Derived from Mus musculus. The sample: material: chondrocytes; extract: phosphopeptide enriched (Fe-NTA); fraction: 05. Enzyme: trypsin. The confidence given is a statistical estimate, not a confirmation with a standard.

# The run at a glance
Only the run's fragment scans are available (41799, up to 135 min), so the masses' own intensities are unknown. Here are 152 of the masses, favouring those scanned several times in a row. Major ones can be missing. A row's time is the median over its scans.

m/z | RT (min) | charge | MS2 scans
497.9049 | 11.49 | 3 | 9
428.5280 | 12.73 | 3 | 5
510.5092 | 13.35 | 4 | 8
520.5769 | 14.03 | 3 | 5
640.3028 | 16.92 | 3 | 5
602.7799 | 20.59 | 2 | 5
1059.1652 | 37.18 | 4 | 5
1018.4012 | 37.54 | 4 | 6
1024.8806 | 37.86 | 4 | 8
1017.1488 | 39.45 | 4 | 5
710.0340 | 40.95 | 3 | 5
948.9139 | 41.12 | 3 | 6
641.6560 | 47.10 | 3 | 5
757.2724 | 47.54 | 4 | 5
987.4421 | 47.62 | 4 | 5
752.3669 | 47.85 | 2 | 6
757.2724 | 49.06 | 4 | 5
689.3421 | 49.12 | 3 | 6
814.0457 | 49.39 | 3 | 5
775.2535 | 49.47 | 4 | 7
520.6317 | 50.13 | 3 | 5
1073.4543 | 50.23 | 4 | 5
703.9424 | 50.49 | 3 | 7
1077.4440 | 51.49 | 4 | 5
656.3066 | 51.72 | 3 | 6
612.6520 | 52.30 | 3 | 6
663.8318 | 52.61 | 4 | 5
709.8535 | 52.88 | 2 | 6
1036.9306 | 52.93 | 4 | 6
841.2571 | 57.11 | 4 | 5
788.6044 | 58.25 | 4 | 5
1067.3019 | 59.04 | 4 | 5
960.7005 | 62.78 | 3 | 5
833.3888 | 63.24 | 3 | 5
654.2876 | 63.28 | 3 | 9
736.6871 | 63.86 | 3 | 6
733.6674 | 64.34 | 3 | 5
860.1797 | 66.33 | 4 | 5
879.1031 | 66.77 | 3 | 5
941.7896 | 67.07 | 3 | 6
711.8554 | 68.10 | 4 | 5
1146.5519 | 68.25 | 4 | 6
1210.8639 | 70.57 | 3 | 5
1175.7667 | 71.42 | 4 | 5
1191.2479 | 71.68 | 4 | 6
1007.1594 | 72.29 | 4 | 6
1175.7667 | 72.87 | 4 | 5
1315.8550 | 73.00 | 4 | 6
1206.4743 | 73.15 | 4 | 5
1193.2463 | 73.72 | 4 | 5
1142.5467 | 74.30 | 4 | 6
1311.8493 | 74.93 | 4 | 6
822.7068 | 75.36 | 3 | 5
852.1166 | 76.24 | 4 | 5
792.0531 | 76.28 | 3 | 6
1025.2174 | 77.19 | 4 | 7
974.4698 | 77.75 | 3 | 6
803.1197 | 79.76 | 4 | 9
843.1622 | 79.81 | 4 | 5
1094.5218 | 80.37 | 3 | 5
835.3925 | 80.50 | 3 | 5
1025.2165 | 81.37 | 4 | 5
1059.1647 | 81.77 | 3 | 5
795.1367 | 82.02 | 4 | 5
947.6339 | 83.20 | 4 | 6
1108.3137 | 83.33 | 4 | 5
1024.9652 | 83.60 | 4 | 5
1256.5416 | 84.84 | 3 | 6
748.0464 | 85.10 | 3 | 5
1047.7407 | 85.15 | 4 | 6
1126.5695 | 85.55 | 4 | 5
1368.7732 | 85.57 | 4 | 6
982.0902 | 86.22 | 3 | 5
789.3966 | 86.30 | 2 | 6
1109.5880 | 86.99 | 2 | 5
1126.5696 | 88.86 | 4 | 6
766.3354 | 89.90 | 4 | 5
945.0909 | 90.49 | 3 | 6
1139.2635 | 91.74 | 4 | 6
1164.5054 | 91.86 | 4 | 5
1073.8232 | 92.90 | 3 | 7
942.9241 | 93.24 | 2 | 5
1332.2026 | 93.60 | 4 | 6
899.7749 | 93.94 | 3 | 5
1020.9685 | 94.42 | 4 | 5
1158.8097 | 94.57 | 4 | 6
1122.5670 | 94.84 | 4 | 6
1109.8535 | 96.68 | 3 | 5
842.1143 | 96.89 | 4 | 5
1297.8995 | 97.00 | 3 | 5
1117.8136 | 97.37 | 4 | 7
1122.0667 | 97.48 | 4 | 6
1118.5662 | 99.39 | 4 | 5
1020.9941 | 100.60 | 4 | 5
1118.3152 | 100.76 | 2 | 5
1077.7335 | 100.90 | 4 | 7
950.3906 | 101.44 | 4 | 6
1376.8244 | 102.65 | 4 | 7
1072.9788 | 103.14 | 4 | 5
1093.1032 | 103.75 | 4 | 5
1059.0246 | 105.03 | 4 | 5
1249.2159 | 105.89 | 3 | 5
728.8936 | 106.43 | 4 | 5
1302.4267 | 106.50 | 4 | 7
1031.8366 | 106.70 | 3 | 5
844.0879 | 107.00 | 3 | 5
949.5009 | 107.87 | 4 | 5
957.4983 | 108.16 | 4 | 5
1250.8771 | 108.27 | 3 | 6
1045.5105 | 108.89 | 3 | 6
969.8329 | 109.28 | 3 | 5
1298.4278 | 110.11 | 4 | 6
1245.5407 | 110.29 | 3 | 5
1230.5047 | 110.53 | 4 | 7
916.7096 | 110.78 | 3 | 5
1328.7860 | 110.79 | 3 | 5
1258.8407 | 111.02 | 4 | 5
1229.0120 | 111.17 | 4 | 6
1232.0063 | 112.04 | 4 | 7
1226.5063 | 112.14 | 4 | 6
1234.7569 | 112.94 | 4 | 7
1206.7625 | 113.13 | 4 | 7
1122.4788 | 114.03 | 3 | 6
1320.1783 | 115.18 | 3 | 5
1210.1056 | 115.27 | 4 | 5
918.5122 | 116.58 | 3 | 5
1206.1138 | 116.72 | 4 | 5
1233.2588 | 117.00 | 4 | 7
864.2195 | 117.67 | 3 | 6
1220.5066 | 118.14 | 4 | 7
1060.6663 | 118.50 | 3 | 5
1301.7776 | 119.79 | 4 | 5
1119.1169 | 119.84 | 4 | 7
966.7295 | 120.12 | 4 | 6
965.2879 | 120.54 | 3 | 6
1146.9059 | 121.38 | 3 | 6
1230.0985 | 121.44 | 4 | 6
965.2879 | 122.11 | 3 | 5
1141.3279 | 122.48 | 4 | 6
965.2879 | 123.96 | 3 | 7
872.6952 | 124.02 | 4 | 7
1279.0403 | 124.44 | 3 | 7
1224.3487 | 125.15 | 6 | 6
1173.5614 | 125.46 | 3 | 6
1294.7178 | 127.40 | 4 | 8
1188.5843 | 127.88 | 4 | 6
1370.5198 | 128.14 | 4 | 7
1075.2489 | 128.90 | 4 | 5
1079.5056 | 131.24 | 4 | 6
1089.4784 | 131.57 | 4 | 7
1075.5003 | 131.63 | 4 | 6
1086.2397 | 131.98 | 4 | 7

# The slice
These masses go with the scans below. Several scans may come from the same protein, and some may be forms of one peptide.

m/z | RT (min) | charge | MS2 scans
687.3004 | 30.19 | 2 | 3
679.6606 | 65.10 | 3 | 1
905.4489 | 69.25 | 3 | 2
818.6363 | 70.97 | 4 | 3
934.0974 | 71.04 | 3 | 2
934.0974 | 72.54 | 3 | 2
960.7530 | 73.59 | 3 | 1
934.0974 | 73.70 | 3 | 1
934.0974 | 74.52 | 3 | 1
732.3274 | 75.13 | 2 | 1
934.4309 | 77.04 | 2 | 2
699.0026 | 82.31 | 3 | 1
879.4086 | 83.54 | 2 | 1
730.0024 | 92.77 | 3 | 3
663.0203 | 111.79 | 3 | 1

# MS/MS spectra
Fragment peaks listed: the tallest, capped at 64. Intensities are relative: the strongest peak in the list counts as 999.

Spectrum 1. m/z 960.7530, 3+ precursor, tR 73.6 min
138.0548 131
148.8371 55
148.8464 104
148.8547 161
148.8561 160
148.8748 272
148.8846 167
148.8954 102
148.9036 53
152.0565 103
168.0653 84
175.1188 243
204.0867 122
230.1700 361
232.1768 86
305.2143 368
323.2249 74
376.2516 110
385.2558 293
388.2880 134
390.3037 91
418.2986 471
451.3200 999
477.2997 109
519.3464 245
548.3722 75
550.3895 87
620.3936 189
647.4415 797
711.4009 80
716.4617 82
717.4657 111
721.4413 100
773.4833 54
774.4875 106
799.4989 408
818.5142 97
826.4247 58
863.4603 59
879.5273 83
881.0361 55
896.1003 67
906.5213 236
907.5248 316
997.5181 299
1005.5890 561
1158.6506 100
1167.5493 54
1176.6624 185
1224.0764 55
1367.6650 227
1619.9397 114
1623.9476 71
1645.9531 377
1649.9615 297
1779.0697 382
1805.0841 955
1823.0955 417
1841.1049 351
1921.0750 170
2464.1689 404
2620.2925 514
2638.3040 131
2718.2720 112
Interpretation: (tmtpro)-ATFSS(ph)M(ox)SGLDSVSDSGEGRGS(ph)PLR, probability 30% or (tmtpro)-ATFSS(ph)M(ox)SGLDSVSDS(ph)GEGRGSPLR, probability 15% or (tmtpro)-ATFSSM(ox)S(ph)GLDSVSDSGEGRGS(ph)PLR, probability 15% or (tmtpro)-ATFSSM(ox)S(ph)GLDSVSDS(ph)GEGRGSPLR, probability 5% or something unlisted, probability 35%
The fragments leave the site open.
Protein: LIM domain only 7 (Lmo7, A0AAQ4VMV9), if the peptide is right
Peak identities for the first candidate: cleaved tag at 305.2143; y(10)-H3PO4 at 997.5181; y(3) at 385.2558; y(1) at 175.1188; b(1) at 376.2516; b(2) at 477.2997; b(4) at 711.4009

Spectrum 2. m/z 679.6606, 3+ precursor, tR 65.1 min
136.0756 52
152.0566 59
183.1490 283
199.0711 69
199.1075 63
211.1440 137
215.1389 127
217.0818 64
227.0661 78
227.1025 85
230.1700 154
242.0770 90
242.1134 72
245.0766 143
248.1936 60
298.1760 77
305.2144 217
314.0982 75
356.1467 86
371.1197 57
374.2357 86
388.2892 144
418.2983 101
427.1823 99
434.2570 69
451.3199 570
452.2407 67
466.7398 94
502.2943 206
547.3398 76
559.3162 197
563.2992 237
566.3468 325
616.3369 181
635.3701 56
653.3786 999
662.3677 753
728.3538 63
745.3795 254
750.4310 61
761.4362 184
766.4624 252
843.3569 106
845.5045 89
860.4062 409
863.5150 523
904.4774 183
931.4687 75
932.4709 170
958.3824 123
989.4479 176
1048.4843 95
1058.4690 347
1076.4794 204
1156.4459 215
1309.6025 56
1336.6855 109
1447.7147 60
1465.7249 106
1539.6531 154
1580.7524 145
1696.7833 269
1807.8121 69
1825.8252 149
Interpretation: (tmtpro)-S(ph)QGGEDESPLSDK(tmtpro), probability 99%
Protein: Repressor of RNA polymerase III transcription MAF1 homolog (Maf1, Q9D0U6)
Peak identities: y(3) at 653.3786; y(1) at 451.3199; y(5) at 863.5150; b(6)-H3PO4 at 860.4062; y(2) at 566.3468; PL-CO internal at 183.1490; b(5)-H3PO4 at 745.3795; y(4) at 766.4624; cleaved tag at 305.2144; b(8)-H2O at 1156.4459; b(2)-H3PO4 at 502.2943; b(8)-H3PO4 at 1076.4794; b(3)-H3PO4 at 559.3162; b(4)-H3PO4 at 616.3369; b(7)-H3PO4 at 989.4479; ED internal at 245.0766; PL internal at 211.1440; b(6) at 958.3824; b(5) at 843.3569; y(5)-H2O at 845.5045; ED-H2O internal at 227.0661; SPL internal at 298.1760; ES-H2O internal at 199.0711; ES internal at 217.0818; y(3)-H2O at 635.3701

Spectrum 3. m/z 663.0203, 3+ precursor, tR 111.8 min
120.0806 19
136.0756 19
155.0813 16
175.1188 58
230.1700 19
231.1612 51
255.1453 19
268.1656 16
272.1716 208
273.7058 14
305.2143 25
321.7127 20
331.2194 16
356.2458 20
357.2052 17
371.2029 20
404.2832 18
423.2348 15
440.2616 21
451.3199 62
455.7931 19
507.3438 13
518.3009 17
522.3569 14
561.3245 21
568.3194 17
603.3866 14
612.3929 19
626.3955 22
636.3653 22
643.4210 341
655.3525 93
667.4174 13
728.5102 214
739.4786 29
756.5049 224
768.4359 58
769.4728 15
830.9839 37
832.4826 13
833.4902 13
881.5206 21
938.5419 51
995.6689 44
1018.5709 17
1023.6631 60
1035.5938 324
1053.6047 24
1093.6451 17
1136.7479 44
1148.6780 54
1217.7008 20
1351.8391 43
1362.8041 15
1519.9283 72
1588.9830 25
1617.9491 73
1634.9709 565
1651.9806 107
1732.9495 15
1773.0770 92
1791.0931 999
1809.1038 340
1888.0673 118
Interpretation: (tmtpro)-RLS(ph)LPGLLSQVS(ph)PR, probability 99%
Protein: Alsin (Als2, Q920R0)
Peak identities: b(3)-H3PO4 at 643.4210; y(10)-H3PO4 at 1035.5938; b(4)-H3PO4 at 756.5049; y(2) at 272.1716; y(6)-H3PO4 at 655.3525; b(7)-H3PO4 at 1023.6631; y(7)-H3PO4 at 768.4359; y(1) at 175.1188; y(11)-H3PO4 at 1148.6780; y(9)-H3PO4 at 938.5419; b(1)^2 at 231.1612; b(8)-H3PO4 at 1136.7479; b(10)-H3PO4 at 1351.8391; cleaved tag at 305.2143; y(8)-H3PO4 at 881.5206; y(4)-H3PO4 at 440.2616; b(7)^2 at 561.3245; b(8)-NH3 at 1217.7008; b(3)^2 at 371.2029; b(9)-H3PO4^2 at 612.3929; y(2)-NH3 at 255.1453; b(6)-H3PO4^2 at 455.7931; y(10)-H3PO4^2 at 518.3009; y(5)-H3PO4 at 568.3194; LPG internal at 268.1656

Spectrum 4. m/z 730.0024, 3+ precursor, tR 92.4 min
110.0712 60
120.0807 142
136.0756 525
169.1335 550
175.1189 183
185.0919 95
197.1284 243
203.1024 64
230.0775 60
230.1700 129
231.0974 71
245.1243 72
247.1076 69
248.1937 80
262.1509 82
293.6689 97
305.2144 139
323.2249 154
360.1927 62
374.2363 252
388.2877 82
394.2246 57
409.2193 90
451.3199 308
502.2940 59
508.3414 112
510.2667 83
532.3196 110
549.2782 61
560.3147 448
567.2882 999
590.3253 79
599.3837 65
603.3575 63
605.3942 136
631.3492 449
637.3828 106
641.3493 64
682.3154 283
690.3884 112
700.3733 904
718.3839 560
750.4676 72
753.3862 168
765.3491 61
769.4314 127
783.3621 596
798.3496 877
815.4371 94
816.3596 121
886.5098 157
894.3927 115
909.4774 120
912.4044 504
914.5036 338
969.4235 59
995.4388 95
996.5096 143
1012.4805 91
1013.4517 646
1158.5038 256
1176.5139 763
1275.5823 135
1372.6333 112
Interpretation: (tmtpro)-S(ph)WASPVYTETDGTFSR, probability 99%
Protein: LIM domain only 7 (Lmo7, A0AAQ4VMV9)
Peak identities: y(5) at 567.2882; b(4)-H2O at 798.3496; y(10) at 1176.5139; y(9) at 1013.4517; y(7) at 783.3621; b(4)-H3PO4 at 718.3839; PV-CO internal at 169.1335; immonium Y at 136.0756; y(8) at 912.4044; b(3)-H3PO4 at 631.3492; b(2)-H3PO4 at 560.3147; b(6)-H3PO4 at 914.5036; y(6) at 682.3154; y(10)-H2O at 1158.5038; PV internal at 197.1284; y(1) at 175.1189; immonium F at 120.0807; cleaved tag at 305.2144; y(11) at 1275.5823; b(4) at 816.3596; y(8)-H2O at 894.3927; y(12) at 1372.6333; SP internal at 185.0919; y(9)-H2O at 995.4388; b(5)-H3PO4 at 815.4371; b(6) at 1012.4805; y(3) at 409.2193; y(4) at 510.2667; y(2) at 262.1509; y(2)-NH3 at 245.1243; TE internal at 231.0974; TE-CO internal at 203.1024; PVY internal at 360.1927; y(5)-H2O at 549.2782; y(7)-H2O at 765.3491

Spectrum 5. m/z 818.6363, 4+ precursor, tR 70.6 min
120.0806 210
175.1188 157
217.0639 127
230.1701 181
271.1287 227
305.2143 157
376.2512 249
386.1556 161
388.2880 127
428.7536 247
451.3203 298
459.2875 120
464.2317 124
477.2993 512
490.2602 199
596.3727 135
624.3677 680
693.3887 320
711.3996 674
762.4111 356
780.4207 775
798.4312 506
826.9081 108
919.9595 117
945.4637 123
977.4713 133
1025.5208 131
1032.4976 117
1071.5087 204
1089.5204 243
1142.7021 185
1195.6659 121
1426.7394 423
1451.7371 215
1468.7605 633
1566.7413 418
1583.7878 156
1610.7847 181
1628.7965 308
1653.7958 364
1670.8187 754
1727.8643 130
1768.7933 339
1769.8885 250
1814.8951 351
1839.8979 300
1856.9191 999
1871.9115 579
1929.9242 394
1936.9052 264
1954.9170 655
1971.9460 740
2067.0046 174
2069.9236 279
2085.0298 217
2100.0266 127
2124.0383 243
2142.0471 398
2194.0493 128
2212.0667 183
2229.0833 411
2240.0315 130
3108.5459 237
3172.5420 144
Interpretation: (tmtpro)-ATFSSM(ox)SGLDSVSDSGEGRGS(ph)PLREVSR, probability 90% or (tmtpro)-ATFSSM(ox)SGLDSVSDS(ph)GEGRGSPLREVSR, probability 5%
The fragments leave the site open.
Protein: LIM domain only 7 (Lmo7, A0AAQ4VMV9)
Peak identities for the first candidate: y(18)-H3PO4 at 1856.9191; b(5)-H2O at 780.4207; y(16)-H3PO4 at 1670.8187; y(19)-H3PO4 at 1971.9460; b(3) at 624.3677; b(4) at 711.3996; y(14)-H3PO4 at 1468.7605; b(2) at 477.2993; b(5) at 798.4312; y(14) at 1566.7413; y(22)-H3PO4 at 2229.0833; y(21)-H3PO4 at 2142.0471; y(16) at 1768.7933; b(4)-H2O at 693.3887; y(19) at 2069.9236; y(17)-H3PO4 at 1769.8885; b(1) at 376.2512; y(7)^2 at 428.7536; b(8) at 1089.5204; y(20)-H3PO4 at 2085.0298; immonium F at 120.0806; b(8)-H2O at 1071.5087; y(4) at 490.2602; y(1) at 175.1188; cleaved tag at 305.2143; y(15)-H3PO4 at 1583.7878; a(3) at 596.3727; b(8)-CH4SO at 1025.5208; y(21) at 2240.0315; b(6) at 945.4637; y(11)-H3PO4 at 1195.6659; b(2)-H2O at 459.2875; b(7) at 1032.4976

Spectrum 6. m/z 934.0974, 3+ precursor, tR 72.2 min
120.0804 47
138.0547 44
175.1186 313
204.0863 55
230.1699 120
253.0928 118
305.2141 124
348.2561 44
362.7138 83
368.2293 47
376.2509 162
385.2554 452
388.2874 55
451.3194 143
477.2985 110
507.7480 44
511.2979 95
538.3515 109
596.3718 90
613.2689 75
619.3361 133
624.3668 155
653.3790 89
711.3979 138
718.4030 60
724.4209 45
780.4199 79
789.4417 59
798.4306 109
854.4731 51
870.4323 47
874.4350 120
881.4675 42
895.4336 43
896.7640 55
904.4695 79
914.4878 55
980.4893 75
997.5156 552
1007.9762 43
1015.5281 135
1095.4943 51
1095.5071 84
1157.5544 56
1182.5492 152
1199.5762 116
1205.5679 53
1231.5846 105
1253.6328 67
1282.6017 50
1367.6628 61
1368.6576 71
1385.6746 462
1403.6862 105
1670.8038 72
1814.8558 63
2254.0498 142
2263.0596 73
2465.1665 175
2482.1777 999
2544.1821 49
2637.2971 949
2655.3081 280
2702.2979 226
Compared with scan 5, the neutral mass is about 471.25 Da lighter. Recurring here: scan 5's b(1), b(2), b(3), b(4), b(5) and y(1). Shifted by that mass: scan 5's y(14) to 1095.4943 (y(10) here).
Interpretation: (tmtpro)-ATFSSM(ox)SGLDSVSDSGEGRGS(ph)PLR, probability 99%
Protein: LIM domain only 7 (Lmo7, A0AAQ4VMV9)
Peak identities: y(10)-H3PO4 at 997.5156; y(14)-H3PO4 at 1385.6746; y(3) at 385.2554; y(1) at 175.1186; b(1) at 376.2509; b(3) at 624.3668; b(4) at 711.3979; cleaved tag at 305.2141; y(12)-H3PO4 at 1199.5762; b(2) at 477.2985; b(5) at 798.4306; y(5)-H3PO4 at 511.2979; a(3) at 596.3718; y(7)-H3PO4^2 at 362.7138; b(5)-H2O at 780.4199; y(17)-H3PO4 at 1670.8038; b(10)-CH4SO at 1253.6328; y(10) at 1095.4943; immonium F at 120.0804; y(3)-NH3 at 368.2293; y(7)-H3PO4 at 724.4209; a(1) at 348.2561; b(6)-CH4SO at 881.4675

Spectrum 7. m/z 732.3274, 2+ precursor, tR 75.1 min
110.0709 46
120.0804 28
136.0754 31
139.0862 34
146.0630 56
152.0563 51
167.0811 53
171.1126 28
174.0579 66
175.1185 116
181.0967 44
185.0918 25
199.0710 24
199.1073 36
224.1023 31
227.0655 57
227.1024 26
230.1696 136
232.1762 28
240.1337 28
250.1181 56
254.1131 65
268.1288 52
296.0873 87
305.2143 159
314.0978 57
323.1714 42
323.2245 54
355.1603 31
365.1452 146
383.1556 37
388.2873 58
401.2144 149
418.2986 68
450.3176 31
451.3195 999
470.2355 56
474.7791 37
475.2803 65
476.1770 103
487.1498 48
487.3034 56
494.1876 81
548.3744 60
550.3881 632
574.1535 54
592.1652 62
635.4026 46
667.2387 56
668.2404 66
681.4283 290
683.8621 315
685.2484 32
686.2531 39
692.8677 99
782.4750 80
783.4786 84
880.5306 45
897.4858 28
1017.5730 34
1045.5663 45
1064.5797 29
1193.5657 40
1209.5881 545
Interpretation: (ac)-MEDS(ph)PTMVK(tmtpro), probability 99%
Protein: Urea transporter 1 (Slc14a1, Q8VHL0)
Peak identities: y(1) at 451.3195; y(2) at 550.3881; y(3) at 681.4283; cleaved tag at 305.2143; y(4) at 782.4750; b(1) at 174.0579; a(1) at 146.0630; b(4)-H3PO4 at 487.1498; y(6)-H3PO4^2 at 474.7791; b(6)-H3PO4 at 685.2484

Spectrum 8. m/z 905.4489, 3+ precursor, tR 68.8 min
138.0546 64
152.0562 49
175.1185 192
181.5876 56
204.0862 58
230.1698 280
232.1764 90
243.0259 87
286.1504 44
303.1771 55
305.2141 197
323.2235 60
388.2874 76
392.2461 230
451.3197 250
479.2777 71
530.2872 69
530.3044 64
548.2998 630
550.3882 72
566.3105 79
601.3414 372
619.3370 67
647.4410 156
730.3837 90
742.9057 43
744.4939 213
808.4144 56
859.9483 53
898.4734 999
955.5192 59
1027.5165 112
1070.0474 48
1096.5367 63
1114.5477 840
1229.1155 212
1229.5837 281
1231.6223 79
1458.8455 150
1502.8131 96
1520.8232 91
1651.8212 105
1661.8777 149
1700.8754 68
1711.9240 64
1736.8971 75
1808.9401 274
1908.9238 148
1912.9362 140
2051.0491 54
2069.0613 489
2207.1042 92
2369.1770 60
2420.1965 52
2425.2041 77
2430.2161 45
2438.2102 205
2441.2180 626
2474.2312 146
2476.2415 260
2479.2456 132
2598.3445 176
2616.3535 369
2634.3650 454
Interpretation: (tmtpro)-SSS(ph)PYFK(tmtpro)DSEPAEAGGIQR, probability 99%
Protein: Sorting nexin-9 (Snx9, Q91VH2)
Peak identities: y(9) at 898.4734; y(11) at 1114.5477; b(3)-H3PO4 at 548.2998; y(16) at 2069.0613; y(6) at 601.3414; y(12) at 1229.5837; y(14) at 1808.9401; b(1) at 392.2461; cleaved tag at 305.2141; y(1) at 175.1185; y(13) at 1661.8777; y(10) at 1027.5165; b(8)-H3PO4 at 1502.8131; y(7) at 730.3837; b(2) at 479.2777; y(5) at 530.3044; y(11)-H2O at 1096.5367; PYFK(tmtpro)D internal at 955.5192; b(5)-H3PO4 at 808.4144; y(2) at 303.1771; y(16)-H2O at 2051.0491; b(10)-H3PO4^2 at 859.9483; y(2)-NH3 at 286.1504

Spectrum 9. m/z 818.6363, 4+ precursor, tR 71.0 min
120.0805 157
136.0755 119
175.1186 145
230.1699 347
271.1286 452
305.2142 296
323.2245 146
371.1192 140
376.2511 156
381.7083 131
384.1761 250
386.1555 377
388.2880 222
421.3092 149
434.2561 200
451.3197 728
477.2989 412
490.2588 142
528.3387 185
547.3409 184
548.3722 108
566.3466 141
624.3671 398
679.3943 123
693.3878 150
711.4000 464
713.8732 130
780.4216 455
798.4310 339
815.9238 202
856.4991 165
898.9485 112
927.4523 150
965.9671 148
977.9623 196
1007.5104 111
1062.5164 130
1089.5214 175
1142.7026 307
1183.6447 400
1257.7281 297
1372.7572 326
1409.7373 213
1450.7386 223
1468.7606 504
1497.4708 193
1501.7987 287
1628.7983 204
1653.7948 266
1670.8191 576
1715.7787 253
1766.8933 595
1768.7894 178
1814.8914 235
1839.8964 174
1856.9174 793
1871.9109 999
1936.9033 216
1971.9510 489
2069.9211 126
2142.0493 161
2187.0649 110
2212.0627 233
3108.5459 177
The same precursor as scan 5 and at about the same time. The peaks in common include scan 5's b(3), b(4), b(5), b(8), y(1), y(4), y(16) and y(19).
Interpretation: (tmtpro)-ATFSSM(ox)SGLDSVSDSGEGRGS(ph)PLREVSR, probability 75% or (tmtpro)-ATFSSM(ox)SGLDSVSDS(ph)GEGRGSPLREVSR, probability 20%
The fragments leave the site open.
Protein: LIM domain only 7 (Lmo7, A0AAQ4VMV9)
Peak identities for the first candidate: y(18)-H3PO4 at 1856.9174; y(16)-H3PO4 at 1670.8191; y(14)-H3PO4 at 1468.7606; y(19)-H3PO4 at 1971.9510; b(4) at 711.4000; b(5)-H2O at 780.4216; b(2) at 477.2989; b(3) at 624.3671; b(5) at 798.4310; cleaved tag at 305.2142; y(16) at 1768.7894; b(8) at 1089.5214; y(7) at 856.4991; y(21)-H3PO4 at 2142.0493; immonium F at 120.0805; b(1) at 376.2511; b(4)-H2O at 693.3878; b(6)-H2O at 927.4523; y(1) at 175.1186; y(4) at 490.2588; y(9)-H2O at 1062.5164; y(19) at 2069.9211

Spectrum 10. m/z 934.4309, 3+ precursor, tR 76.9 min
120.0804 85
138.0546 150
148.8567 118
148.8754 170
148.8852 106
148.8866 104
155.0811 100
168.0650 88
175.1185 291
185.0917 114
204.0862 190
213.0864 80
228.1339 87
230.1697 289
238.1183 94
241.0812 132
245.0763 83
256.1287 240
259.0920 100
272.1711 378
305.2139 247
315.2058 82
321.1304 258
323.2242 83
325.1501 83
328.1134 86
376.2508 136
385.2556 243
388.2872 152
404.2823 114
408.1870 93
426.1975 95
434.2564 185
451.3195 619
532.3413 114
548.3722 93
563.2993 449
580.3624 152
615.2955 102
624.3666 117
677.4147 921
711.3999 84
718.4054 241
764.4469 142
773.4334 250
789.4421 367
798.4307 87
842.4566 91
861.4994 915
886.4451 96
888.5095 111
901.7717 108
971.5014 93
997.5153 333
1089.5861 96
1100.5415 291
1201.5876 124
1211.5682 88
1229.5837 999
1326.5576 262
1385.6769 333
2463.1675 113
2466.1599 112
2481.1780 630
Interpretation: (tmtpro)-ATFSSM(ox)SGLDSVSDSGEGRGS(ph)PLR selected as M+1, probability 65% or (tmtpro)-ATFSSM(ox)SGLDSVSDS(ph)GEGRGSPLR selected as M+1, probability 10% or something unlisted, probability 25%
The fragments leave the site open.
Protein: LIM domain only 7 (Lmo7, A0AAQ4VMV9), if the peptide is right
Peak identities for the first candidate: y(14)-H3PO4 at 1385.6769; y(10)-H3PO4 at 997.5153; y(1) at 175.1185; cleaved tag at 305.2139; y(3) at 385.2556; b(1) at 376.2508; b(3) at 624.3666; b(5) at 798.4307; immonium F at 120.0804; b(4) at 711.3999

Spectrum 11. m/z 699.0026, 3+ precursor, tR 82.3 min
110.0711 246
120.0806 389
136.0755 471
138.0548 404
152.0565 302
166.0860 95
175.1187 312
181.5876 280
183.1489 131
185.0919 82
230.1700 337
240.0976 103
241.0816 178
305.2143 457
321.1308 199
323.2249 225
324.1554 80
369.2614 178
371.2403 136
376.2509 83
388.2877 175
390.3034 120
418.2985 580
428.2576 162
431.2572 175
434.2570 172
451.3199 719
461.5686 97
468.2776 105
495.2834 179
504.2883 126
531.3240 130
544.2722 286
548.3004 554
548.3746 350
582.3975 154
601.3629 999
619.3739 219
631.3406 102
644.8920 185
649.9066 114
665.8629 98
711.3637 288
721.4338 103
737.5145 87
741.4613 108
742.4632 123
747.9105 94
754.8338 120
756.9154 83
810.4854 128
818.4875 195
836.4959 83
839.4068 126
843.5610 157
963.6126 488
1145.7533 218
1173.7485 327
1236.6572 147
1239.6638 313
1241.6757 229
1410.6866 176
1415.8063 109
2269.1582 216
Interpretation: none found

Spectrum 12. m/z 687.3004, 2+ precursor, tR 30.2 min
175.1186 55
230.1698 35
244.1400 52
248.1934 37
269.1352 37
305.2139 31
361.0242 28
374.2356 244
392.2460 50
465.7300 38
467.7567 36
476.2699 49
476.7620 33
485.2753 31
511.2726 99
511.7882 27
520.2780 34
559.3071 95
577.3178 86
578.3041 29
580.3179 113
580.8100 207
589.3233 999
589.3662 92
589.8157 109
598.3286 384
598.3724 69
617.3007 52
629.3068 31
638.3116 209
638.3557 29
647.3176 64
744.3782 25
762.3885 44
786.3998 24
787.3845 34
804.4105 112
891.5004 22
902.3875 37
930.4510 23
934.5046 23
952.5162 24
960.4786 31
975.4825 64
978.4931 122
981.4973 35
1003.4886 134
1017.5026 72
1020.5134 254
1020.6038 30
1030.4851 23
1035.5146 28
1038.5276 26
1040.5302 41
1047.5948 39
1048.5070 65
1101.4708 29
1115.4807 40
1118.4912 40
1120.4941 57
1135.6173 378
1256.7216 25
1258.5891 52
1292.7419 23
Interpretation: (tmtpro)-S(ph)PSYGRS(ph)R, probability 90%
Protein: Serine/arginine-rich splicing factor 1 (Srsf1, Q6PDM2)
Peak identities: parent-H3PO4^2 at 638.3116; y(7)-H3PO4 at 804.4105; y(1) at 175.1186; y(2)-H3PO4 at 244.1400; y(7) at 902.3875; b(6)-H3PO4^2 at 467.7567; cleaved tag at 305.2139; b(6)-H3PO4 at 934.5046

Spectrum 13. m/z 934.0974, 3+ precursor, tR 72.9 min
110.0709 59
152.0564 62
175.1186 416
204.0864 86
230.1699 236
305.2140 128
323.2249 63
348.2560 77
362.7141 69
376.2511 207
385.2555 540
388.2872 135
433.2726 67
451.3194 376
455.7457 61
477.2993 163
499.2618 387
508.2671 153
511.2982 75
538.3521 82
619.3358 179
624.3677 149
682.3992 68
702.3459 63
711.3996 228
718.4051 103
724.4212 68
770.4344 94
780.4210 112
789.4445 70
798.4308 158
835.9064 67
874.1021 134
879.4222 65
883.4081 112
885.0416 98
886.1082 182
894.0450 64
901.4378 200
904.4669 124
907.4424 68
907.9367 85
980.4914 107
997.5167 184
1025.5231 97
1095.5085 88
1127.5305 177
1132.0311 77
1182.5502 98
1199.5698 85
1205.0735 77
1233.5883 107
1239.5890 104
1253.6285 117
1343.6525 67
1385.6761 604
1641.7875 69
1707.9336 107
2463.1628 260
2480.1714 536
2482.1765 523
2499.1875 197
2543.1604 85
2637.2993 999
The same precursor as scan 6. Shared peaks include that scan's b(1), b(2), b(3), b(4), b(5), y(1) and y(3).
Interpretation: (tmtpro)-ATFSSM(ox)SGLDSVSDSGEGRGS(ph)PLR, probability 99%
Protein: LIM domain only 7 (Lmo7, A0AAQ4VMV9)
Peak identities: y(14)-H3PO4 at 1385.6761; y(3) at 385.2555; y(1) at 175.1186; y(10)-H3PO4^2 at 499.2618; b(4) at 711.3996; b(1) at 376.2511; parent-H3PO4^3 at 901.4378; y(10)-H3PO4 at 997.5167; b(2) at 477.2993; b(5) at 798.4308; b(3) at 624.3677; cleaved tag at 305.2140; b(10)-CH4SO at 1253.6285; b(5)-H2O at 780.4210; b(8)-CH4SO at 1025.5231; a(5) at 770.4344; y(12)-H3PO4 at 1199.5698; a(1) at 348.2560; y(5)-H3PO4 at 511.2982; y(7)-H3PO4^2 at 362.7141; b(14)-CH4SO at 1641.7875; y(7)-H3PO4 at 724.4212; y(17)-H3PO4^2 at 835.9064; y(18)-H3PO4^2 at 879.4222; y(9)-H3PO4^2 at 455.7457

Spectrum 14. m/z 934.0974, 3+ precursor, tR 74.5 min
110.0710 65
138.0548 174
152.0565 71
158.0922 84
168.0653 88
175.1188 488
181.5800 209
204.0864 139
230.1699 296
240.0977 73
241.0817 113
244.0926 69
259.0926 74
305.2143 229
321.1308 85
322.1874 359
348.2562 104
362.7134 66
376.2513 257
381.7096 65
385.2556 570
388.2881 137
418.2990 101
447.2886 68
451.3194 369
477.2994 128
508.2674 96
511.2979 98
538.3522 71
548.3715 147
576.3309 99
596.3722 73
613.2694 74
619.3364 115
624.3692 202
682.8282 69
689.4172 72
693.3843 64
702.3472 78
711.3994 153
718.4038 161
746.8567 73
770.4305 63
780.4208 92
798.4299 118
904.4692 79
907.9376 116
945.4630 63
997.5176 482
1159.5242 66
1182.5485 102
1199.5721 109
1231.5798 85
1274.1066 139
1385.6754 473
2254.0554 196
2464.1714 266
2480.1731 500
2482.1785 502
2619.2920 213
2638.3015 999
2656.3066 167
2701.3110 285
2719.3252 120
The same precursor as scan 6, but 2 min later. The peaks in common include that scan's b(1), b(2), b(3), b(4), b(5), y(1) and y(3).
Interpretation: (tmtpro)-ATFSSM(ox)SGLDSVSDSGEGRGS(ph)PLR, probability 95%
Protein: LIM domain only 7 (Lmo7, A0AAQ4VMV9)
Peak identities: y(3) at 385.2556; y(1) at 175.1188; y(10)-H3PO4 at 997.5176; y(14)-H3PO4 at 1385.6754; b(1) at 376.2513; cleaved tag at 305.2143; b(3) at 624.3692; b(4) at 711.3994; b(2) at 477.2994; b(5) at 798.4299; y(12)-H3PO4 at 1199.5721; a(1) at 348.2562; y(5)-H3PO4 at 511.2979; b(5)-H2O at 780.4208; y(1)-NH3 at 158.0922; a(3) at 596.3722; GEG internal at 244.0926; b(21)-H3PO4^2 at 1159.5242; y(7)-H3PO4^2 at 362.7134; b(4)-H2O at 693.3843; b(6) at 945.4630

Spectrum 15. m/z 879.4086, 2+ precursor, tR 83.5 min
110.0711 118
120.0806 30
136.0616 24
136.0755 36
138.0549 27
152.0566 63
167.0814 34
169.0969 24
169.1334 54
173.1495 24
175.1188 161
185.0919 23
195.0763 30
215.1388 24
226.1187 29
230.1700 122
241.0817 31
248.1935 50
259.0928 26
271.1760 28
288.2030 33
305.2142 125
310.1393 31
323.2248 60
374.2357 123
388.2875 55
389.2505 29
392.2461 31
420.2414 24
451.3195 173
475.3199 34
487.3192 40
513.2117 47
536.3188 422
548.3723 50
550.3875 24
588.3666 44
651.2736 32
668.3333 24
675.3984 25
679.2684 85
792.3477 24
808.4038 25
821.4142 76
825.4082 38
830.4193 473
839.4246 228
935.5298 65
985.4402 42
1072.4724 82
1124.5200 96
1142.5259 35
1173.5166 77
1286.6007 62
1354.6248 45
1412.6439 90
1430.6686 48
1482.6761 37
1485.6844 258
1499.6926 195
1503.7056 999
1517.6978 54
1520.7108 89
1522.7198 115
Interpretation: (tmtpro)-S(ph)LTSC(cam)SSDFTLR, probability 99%
Protein: LIM domain only 7 (Lmo7, A0AAQ4VMV9)
Peak identities: parent-H3PO4^2 at 830.4193; y(4) at 536.3188; y(1) at 175.1188; cleaved tag at 305.2142; b(8)-H3PO4 at 1124.5200; y(9) at 1072.4724; y(10) at 1173.5166; y(11) at 1286.6007; b(3)-H3PO4 at 588.3666; y(8) at 985.4402; b(2)-H3PO4 at 487.3192; y(7) at 825.4082; y(2) at 288.2030; immonium F at 120.0806; y(3) at 389.2505; y(2)-NH3 at 271.1760; b(4)-H3PO4 at 675.3984; b(3)-H2O at 668.3333

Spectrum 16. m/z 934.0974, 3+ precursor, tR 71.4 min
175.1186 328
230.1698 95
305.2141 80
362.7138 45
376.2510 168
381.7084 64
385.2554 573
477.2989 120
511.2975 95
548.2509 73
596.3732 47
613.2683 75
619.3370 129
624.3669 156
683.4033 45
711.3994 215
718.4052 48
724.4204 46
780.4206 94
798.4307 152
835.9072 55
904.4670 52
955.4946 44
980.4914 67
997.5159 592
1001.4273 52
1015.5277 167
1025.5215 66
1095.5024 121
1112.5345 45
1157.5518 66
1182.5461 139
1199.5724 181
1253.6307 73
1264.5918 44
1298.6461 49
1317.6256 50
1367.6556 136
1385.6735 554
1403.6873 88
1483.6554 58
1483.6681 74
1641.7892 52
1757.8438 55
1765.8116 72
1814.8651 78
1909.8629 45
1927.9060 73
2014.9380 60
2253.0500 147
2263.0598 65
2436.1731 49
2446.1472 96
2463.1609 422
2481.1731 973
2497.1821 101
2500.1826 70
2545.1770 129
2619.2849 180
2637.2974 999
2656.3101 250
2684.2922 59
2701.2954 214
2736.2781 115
The same precursor as scan 6. Recurring here: scan 6's b(1), b(2), b(3), b(4), b(5), y(1), y(3) and y(10).
Interpretation: (tmtpro)-ATFSSM(ox)SGLDSVSDSGEGRGS(ph)PLR, probability 99%
Protein: LIM domain only 7 (Lmo7, A0AAQ4VMV9)
Peak identities: y(10)-H3PO4 at 997.5159; y(3) at 385.2554; y(14)-H3PO4 at 1385.6735; y(1) at 175.1186; b(4) at 711.3994; y(12)-H3PO4 at 1199.5724; b(1) at 376.2510; b(3) at 624.3669; b(5) at 798.4307; y(10) at 1095.5024; b(2) at 477.2989; y(5)-H3PO4 at 511.2975; b(5)-H2O at 780.4206; cleaved tag at 305.2141; y(10)^2 at 548.2509; b(10)-CH4SO at 1253.6307; b(8)-CH4SO at 1025.5215; y(14) at 1483.6554; y(17)-H3PO4^2 at 835.9072; y(18)-H3PO4 at 1757.8438; b(14)-CH4SO at 1641.7892; b(10) at 1317.6256; y(13)-H3PO4 at 1298.6461; a(3) at 596.3732; y(7)-H3PO4 at 724.4204; a(4) at 683.4033; y(7)-H3PO4^2 at 362.7138; y(11)-H3PO4 at 1112.5345; b(23)-H3PO4^2 at 1264.5918

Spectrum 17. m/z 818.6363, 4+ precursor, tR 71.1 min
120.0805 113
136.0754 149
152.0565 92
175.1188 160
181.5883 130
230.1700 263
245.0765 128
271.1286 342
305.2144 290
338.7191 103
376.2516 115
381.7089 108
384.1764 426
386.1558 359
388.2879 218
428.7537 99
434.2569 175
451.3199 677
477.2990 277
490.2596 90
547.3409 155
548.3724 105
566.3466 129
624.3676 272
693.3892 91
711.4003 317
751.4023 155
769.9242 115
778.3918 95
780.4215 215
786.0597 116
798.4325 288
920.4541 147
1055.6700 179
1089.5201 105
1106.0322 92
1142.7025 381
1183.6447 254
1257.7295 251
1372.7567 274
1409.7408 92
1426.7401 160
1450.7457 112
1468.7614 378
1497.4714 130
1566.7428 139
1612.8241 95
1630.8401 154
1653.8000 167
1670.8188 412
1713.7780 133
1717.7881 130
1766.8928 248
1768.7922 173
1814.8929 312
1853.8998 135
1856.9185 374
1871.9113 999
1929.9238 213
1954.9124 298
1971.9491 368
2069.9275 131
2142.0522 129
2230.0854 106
The same precursor as scan 5 and at about the same time. The peaks in common include that scan's b(5), b(8), y(1), y(4), y(7)^2, y(14), y(16) and y(19).
Interpretation: (tmtpro)-ATFSSM(ox)SGLDSVSDSGEGRGS(ph)PLREVSR, probability 70% or (tmtpro)-ATFSSM(ox)SGLDSVSDS(ph)GEGRGSPLREVSR, probability 25%
The fragments leave the site open.
Protein: LIM domain only 7 (Lmo7, A0AAQ4VMV9)
Peak identities for the first candidate: y(16)-H3PO4 at 1670.8188; y(14)-H3PO4 at 1468.7614; y(18)-H3PO4 at 1856.9185; y(19)-H3PO4 at 1971.9491; b(4) at 711.4003; y(18) at 1954.9124; cleaved tag at 305.2144; b(5) at 798.4325; b(2) at 477.2990; b(3) at 624.3676; b(5)-H2O at 780.4215; y(16) at 1768.7922; y(1) at 175.1188; y(14) at 1566.7428; y(19) at 2069.9275; y(21)-H3PO4 at 2142.0522; b(1) at 376.2516; immonium F at 120.0805; b(8) at 1089.5201; y(7)^2 at 428.7537; b(4)-H2O at 693.3892; y(4) at 490.2596

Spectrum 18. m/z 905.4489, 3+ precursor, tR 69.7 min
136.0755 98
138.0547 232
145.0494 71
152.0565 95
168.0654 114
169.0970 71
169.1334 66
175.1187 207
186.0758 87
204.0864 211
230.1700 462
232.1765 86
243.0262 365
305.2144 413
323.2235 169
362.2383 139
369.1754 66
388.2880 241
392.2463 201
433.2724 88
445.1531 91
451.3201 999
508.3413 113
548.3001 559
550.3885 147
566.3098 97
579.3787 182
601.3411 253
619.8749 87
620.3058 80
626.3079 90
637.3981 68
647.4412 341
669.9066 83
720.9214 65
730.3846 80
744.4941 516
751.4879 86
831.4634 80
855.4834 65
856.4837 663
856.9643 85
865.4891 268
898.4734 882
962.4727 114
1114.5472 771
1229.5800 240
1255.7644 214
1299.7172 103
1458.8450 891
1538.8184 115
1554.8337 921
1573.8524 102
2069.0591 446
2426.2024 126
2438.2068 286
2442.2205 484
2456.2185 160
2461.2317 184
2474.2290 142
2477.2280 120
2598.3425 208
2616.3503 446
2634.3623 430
Interpretation: (tmtpro)-SSSPY(ph)FK(tmtpro)DSEPAEAGGIQR, probability 40% or (tmtpro)-SSS(ph)PYFK(tmtpro)DSEPAEAGGIQR, probability 40% or (tmtpro)-SS(ph)SPYFK(tmtpro)DSEPAEAGGIQR, probability 5%
The fragments leave the site open.
Protein: Sorting nexin-9 (Snx9, Q91VH2)
Peak identities for the first candidate: y(9) at 898.4734; y(11) at 1114.5472; b(3)-H2O at 548.3001; cleaved tag at 305.2144; y(6) at 601.3411; y(12) at 1229.5800; y(1) at 175.1187; b(1) at 392.2463; immonium Y at 136.0755; b(3) at 566.3098; y(7) at 730.3846; PAEA internal at 369.1754

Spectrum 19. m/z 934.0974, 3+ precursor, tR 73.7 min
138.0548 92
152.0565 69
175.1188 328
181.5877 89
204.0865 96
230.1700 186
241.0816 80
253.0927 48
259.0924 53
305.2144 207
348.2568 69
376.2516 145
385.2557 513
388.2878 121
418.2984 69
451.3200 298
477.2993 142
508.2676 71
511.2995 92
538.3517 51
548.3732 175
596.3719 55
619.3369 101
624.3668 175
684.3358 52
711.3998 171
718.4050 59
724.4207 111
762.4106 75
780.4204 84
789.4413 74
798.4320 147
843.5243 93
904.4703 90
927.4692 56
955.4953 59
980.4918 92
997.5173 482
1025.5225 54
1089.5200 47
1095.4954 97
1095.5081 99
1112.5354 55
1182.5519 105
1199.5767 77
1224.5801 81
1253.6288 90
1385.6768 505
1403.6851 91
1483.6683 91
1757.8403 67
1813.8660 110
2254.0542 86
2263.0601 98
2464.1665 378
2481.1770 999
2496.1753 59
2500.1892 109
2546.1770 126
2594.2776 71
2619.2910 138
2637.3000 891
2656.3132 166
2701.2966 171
Same precursor as scan 6, but 2 min later. The peaks in common include scan 6's b(1), b(2), b(3), b(4), b(5), y(1), y(3) and y(10).
Interpretation: (tmtpro)-ATFSSM(ox)SGLDSVSDSGEGRGS(ph)PLR, probability 99%
Protein: LIM domain only 7 (Lmo7, A0AAQ4VMV9)
Peak identities: y(3) at 385.2557; y(14)-H3PO4 at 1385.6768; y(10)-H3PO4 at 997.5173; y(1) at 175.1188; cleaved tag at 305.2144; b(3) at 624.3668; b(4) at 711.3998; b(5) at 798.4320; b(1) at 376.2516; b(2) at 477.2993; y(7)-H3PO4 at 724.4207; y(10) at 1095.4954; y(5)-H3PO4 at 511.2995; b(10)-CH4SO at 1253.6288; b(5)-H2O at 780.4204; y(12)-H3PO4 at 1199.5767; a(1) at 348.2568; y(18)-H3PO4 at 1757.8403; y(11)-H3PO4 at 1112.5354; a(3) at 596.3719; b(8)-CH4SO at 1025.5225; b(8) at 1089.5200

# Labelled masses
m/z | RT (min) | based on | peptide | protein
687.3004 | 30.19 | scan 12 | (tmtpro)-S(ph)PSYGRS(ph)R | Srsf1
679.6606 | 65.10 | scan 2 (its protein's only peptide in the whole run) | (tmtpro)-S(ph)QGGEDESPLSDK(tmtpro) | Maf1 (rests on one peptide)
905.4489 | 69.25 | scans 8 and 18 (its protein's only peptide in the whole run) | (tmtpro)-SSS(ph)PYFK(tmtpro)DSEPAEAGGIQR | Snx9 (rests on one peptide)
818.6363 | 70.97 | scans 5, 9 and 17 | (tmtpro)-ATFSSM(ox)SGLDSVSDSGEGRGS(ph)PLREVSR (site uncertain) | Lmo7
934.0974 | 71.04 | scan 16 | (tmtpro)-ATFSSM(ox)SGLDSVSDSGEGRGS(ph)PLR | Lmo7
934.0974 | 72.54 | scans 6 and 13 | (tmtpro)-ATFSSM(ox)SGLDSVSDSGEGRGS(ph)PLR | Lmo7
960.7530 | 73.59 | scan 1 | (tmtpro)-ATFSS(ph)M(ox)SGLDSVSDSGEGRGS(ph)PLR (only a guess) | Lmo7, if the peptide is right
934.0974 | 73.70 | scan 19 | (tmtpro)-ATFSSM(ox)SGLDSVSDSGEGRGS(ph)PLR | Lmo7
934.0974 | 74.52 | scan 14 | (tmtpro)-ATFSSM(ox)SGLDSVSDSGEGRGS(ph)PLR | Lmo7
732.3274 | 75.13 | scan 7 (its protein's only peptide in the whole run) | (ac)-MEDS(ph)PTMVK(tmtpro) | Slc14a1 (rests on one peptide)
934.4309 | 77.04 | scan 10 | (tmtpro)-ATFSSM(ox)SGLDSVSDSGEGRGS(ph)PLR selected as M+1 (uncertain) | Lmo7, if the peptide is right
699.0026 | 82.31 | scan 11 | unassigned | -
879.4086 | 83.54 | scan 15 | (tmtpro)-S(ph)LTSC(cam)SSDFTLR | Lmo7
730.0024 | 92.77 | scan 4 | (tmtpro)-S(ph)WASPVYTETDGTFSR | Lmo7
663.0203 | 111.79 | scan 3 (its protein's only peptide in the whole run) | (tmtpro)-RLS(ph)LPGLLSQVS(ph)PR | Als2 (rests on one peptide)

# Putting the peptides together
- Scans 4, 5, 6, 9, 13, 14, 15, 16, 17 and 19: 4 peptides of LIM domain only 7 (Lmo7, A0AAQ4VMV9). These scans cover residues 205-216, 290-305 and 666-693 of its 1347 residues. Scans 1 and 10 may belong here too.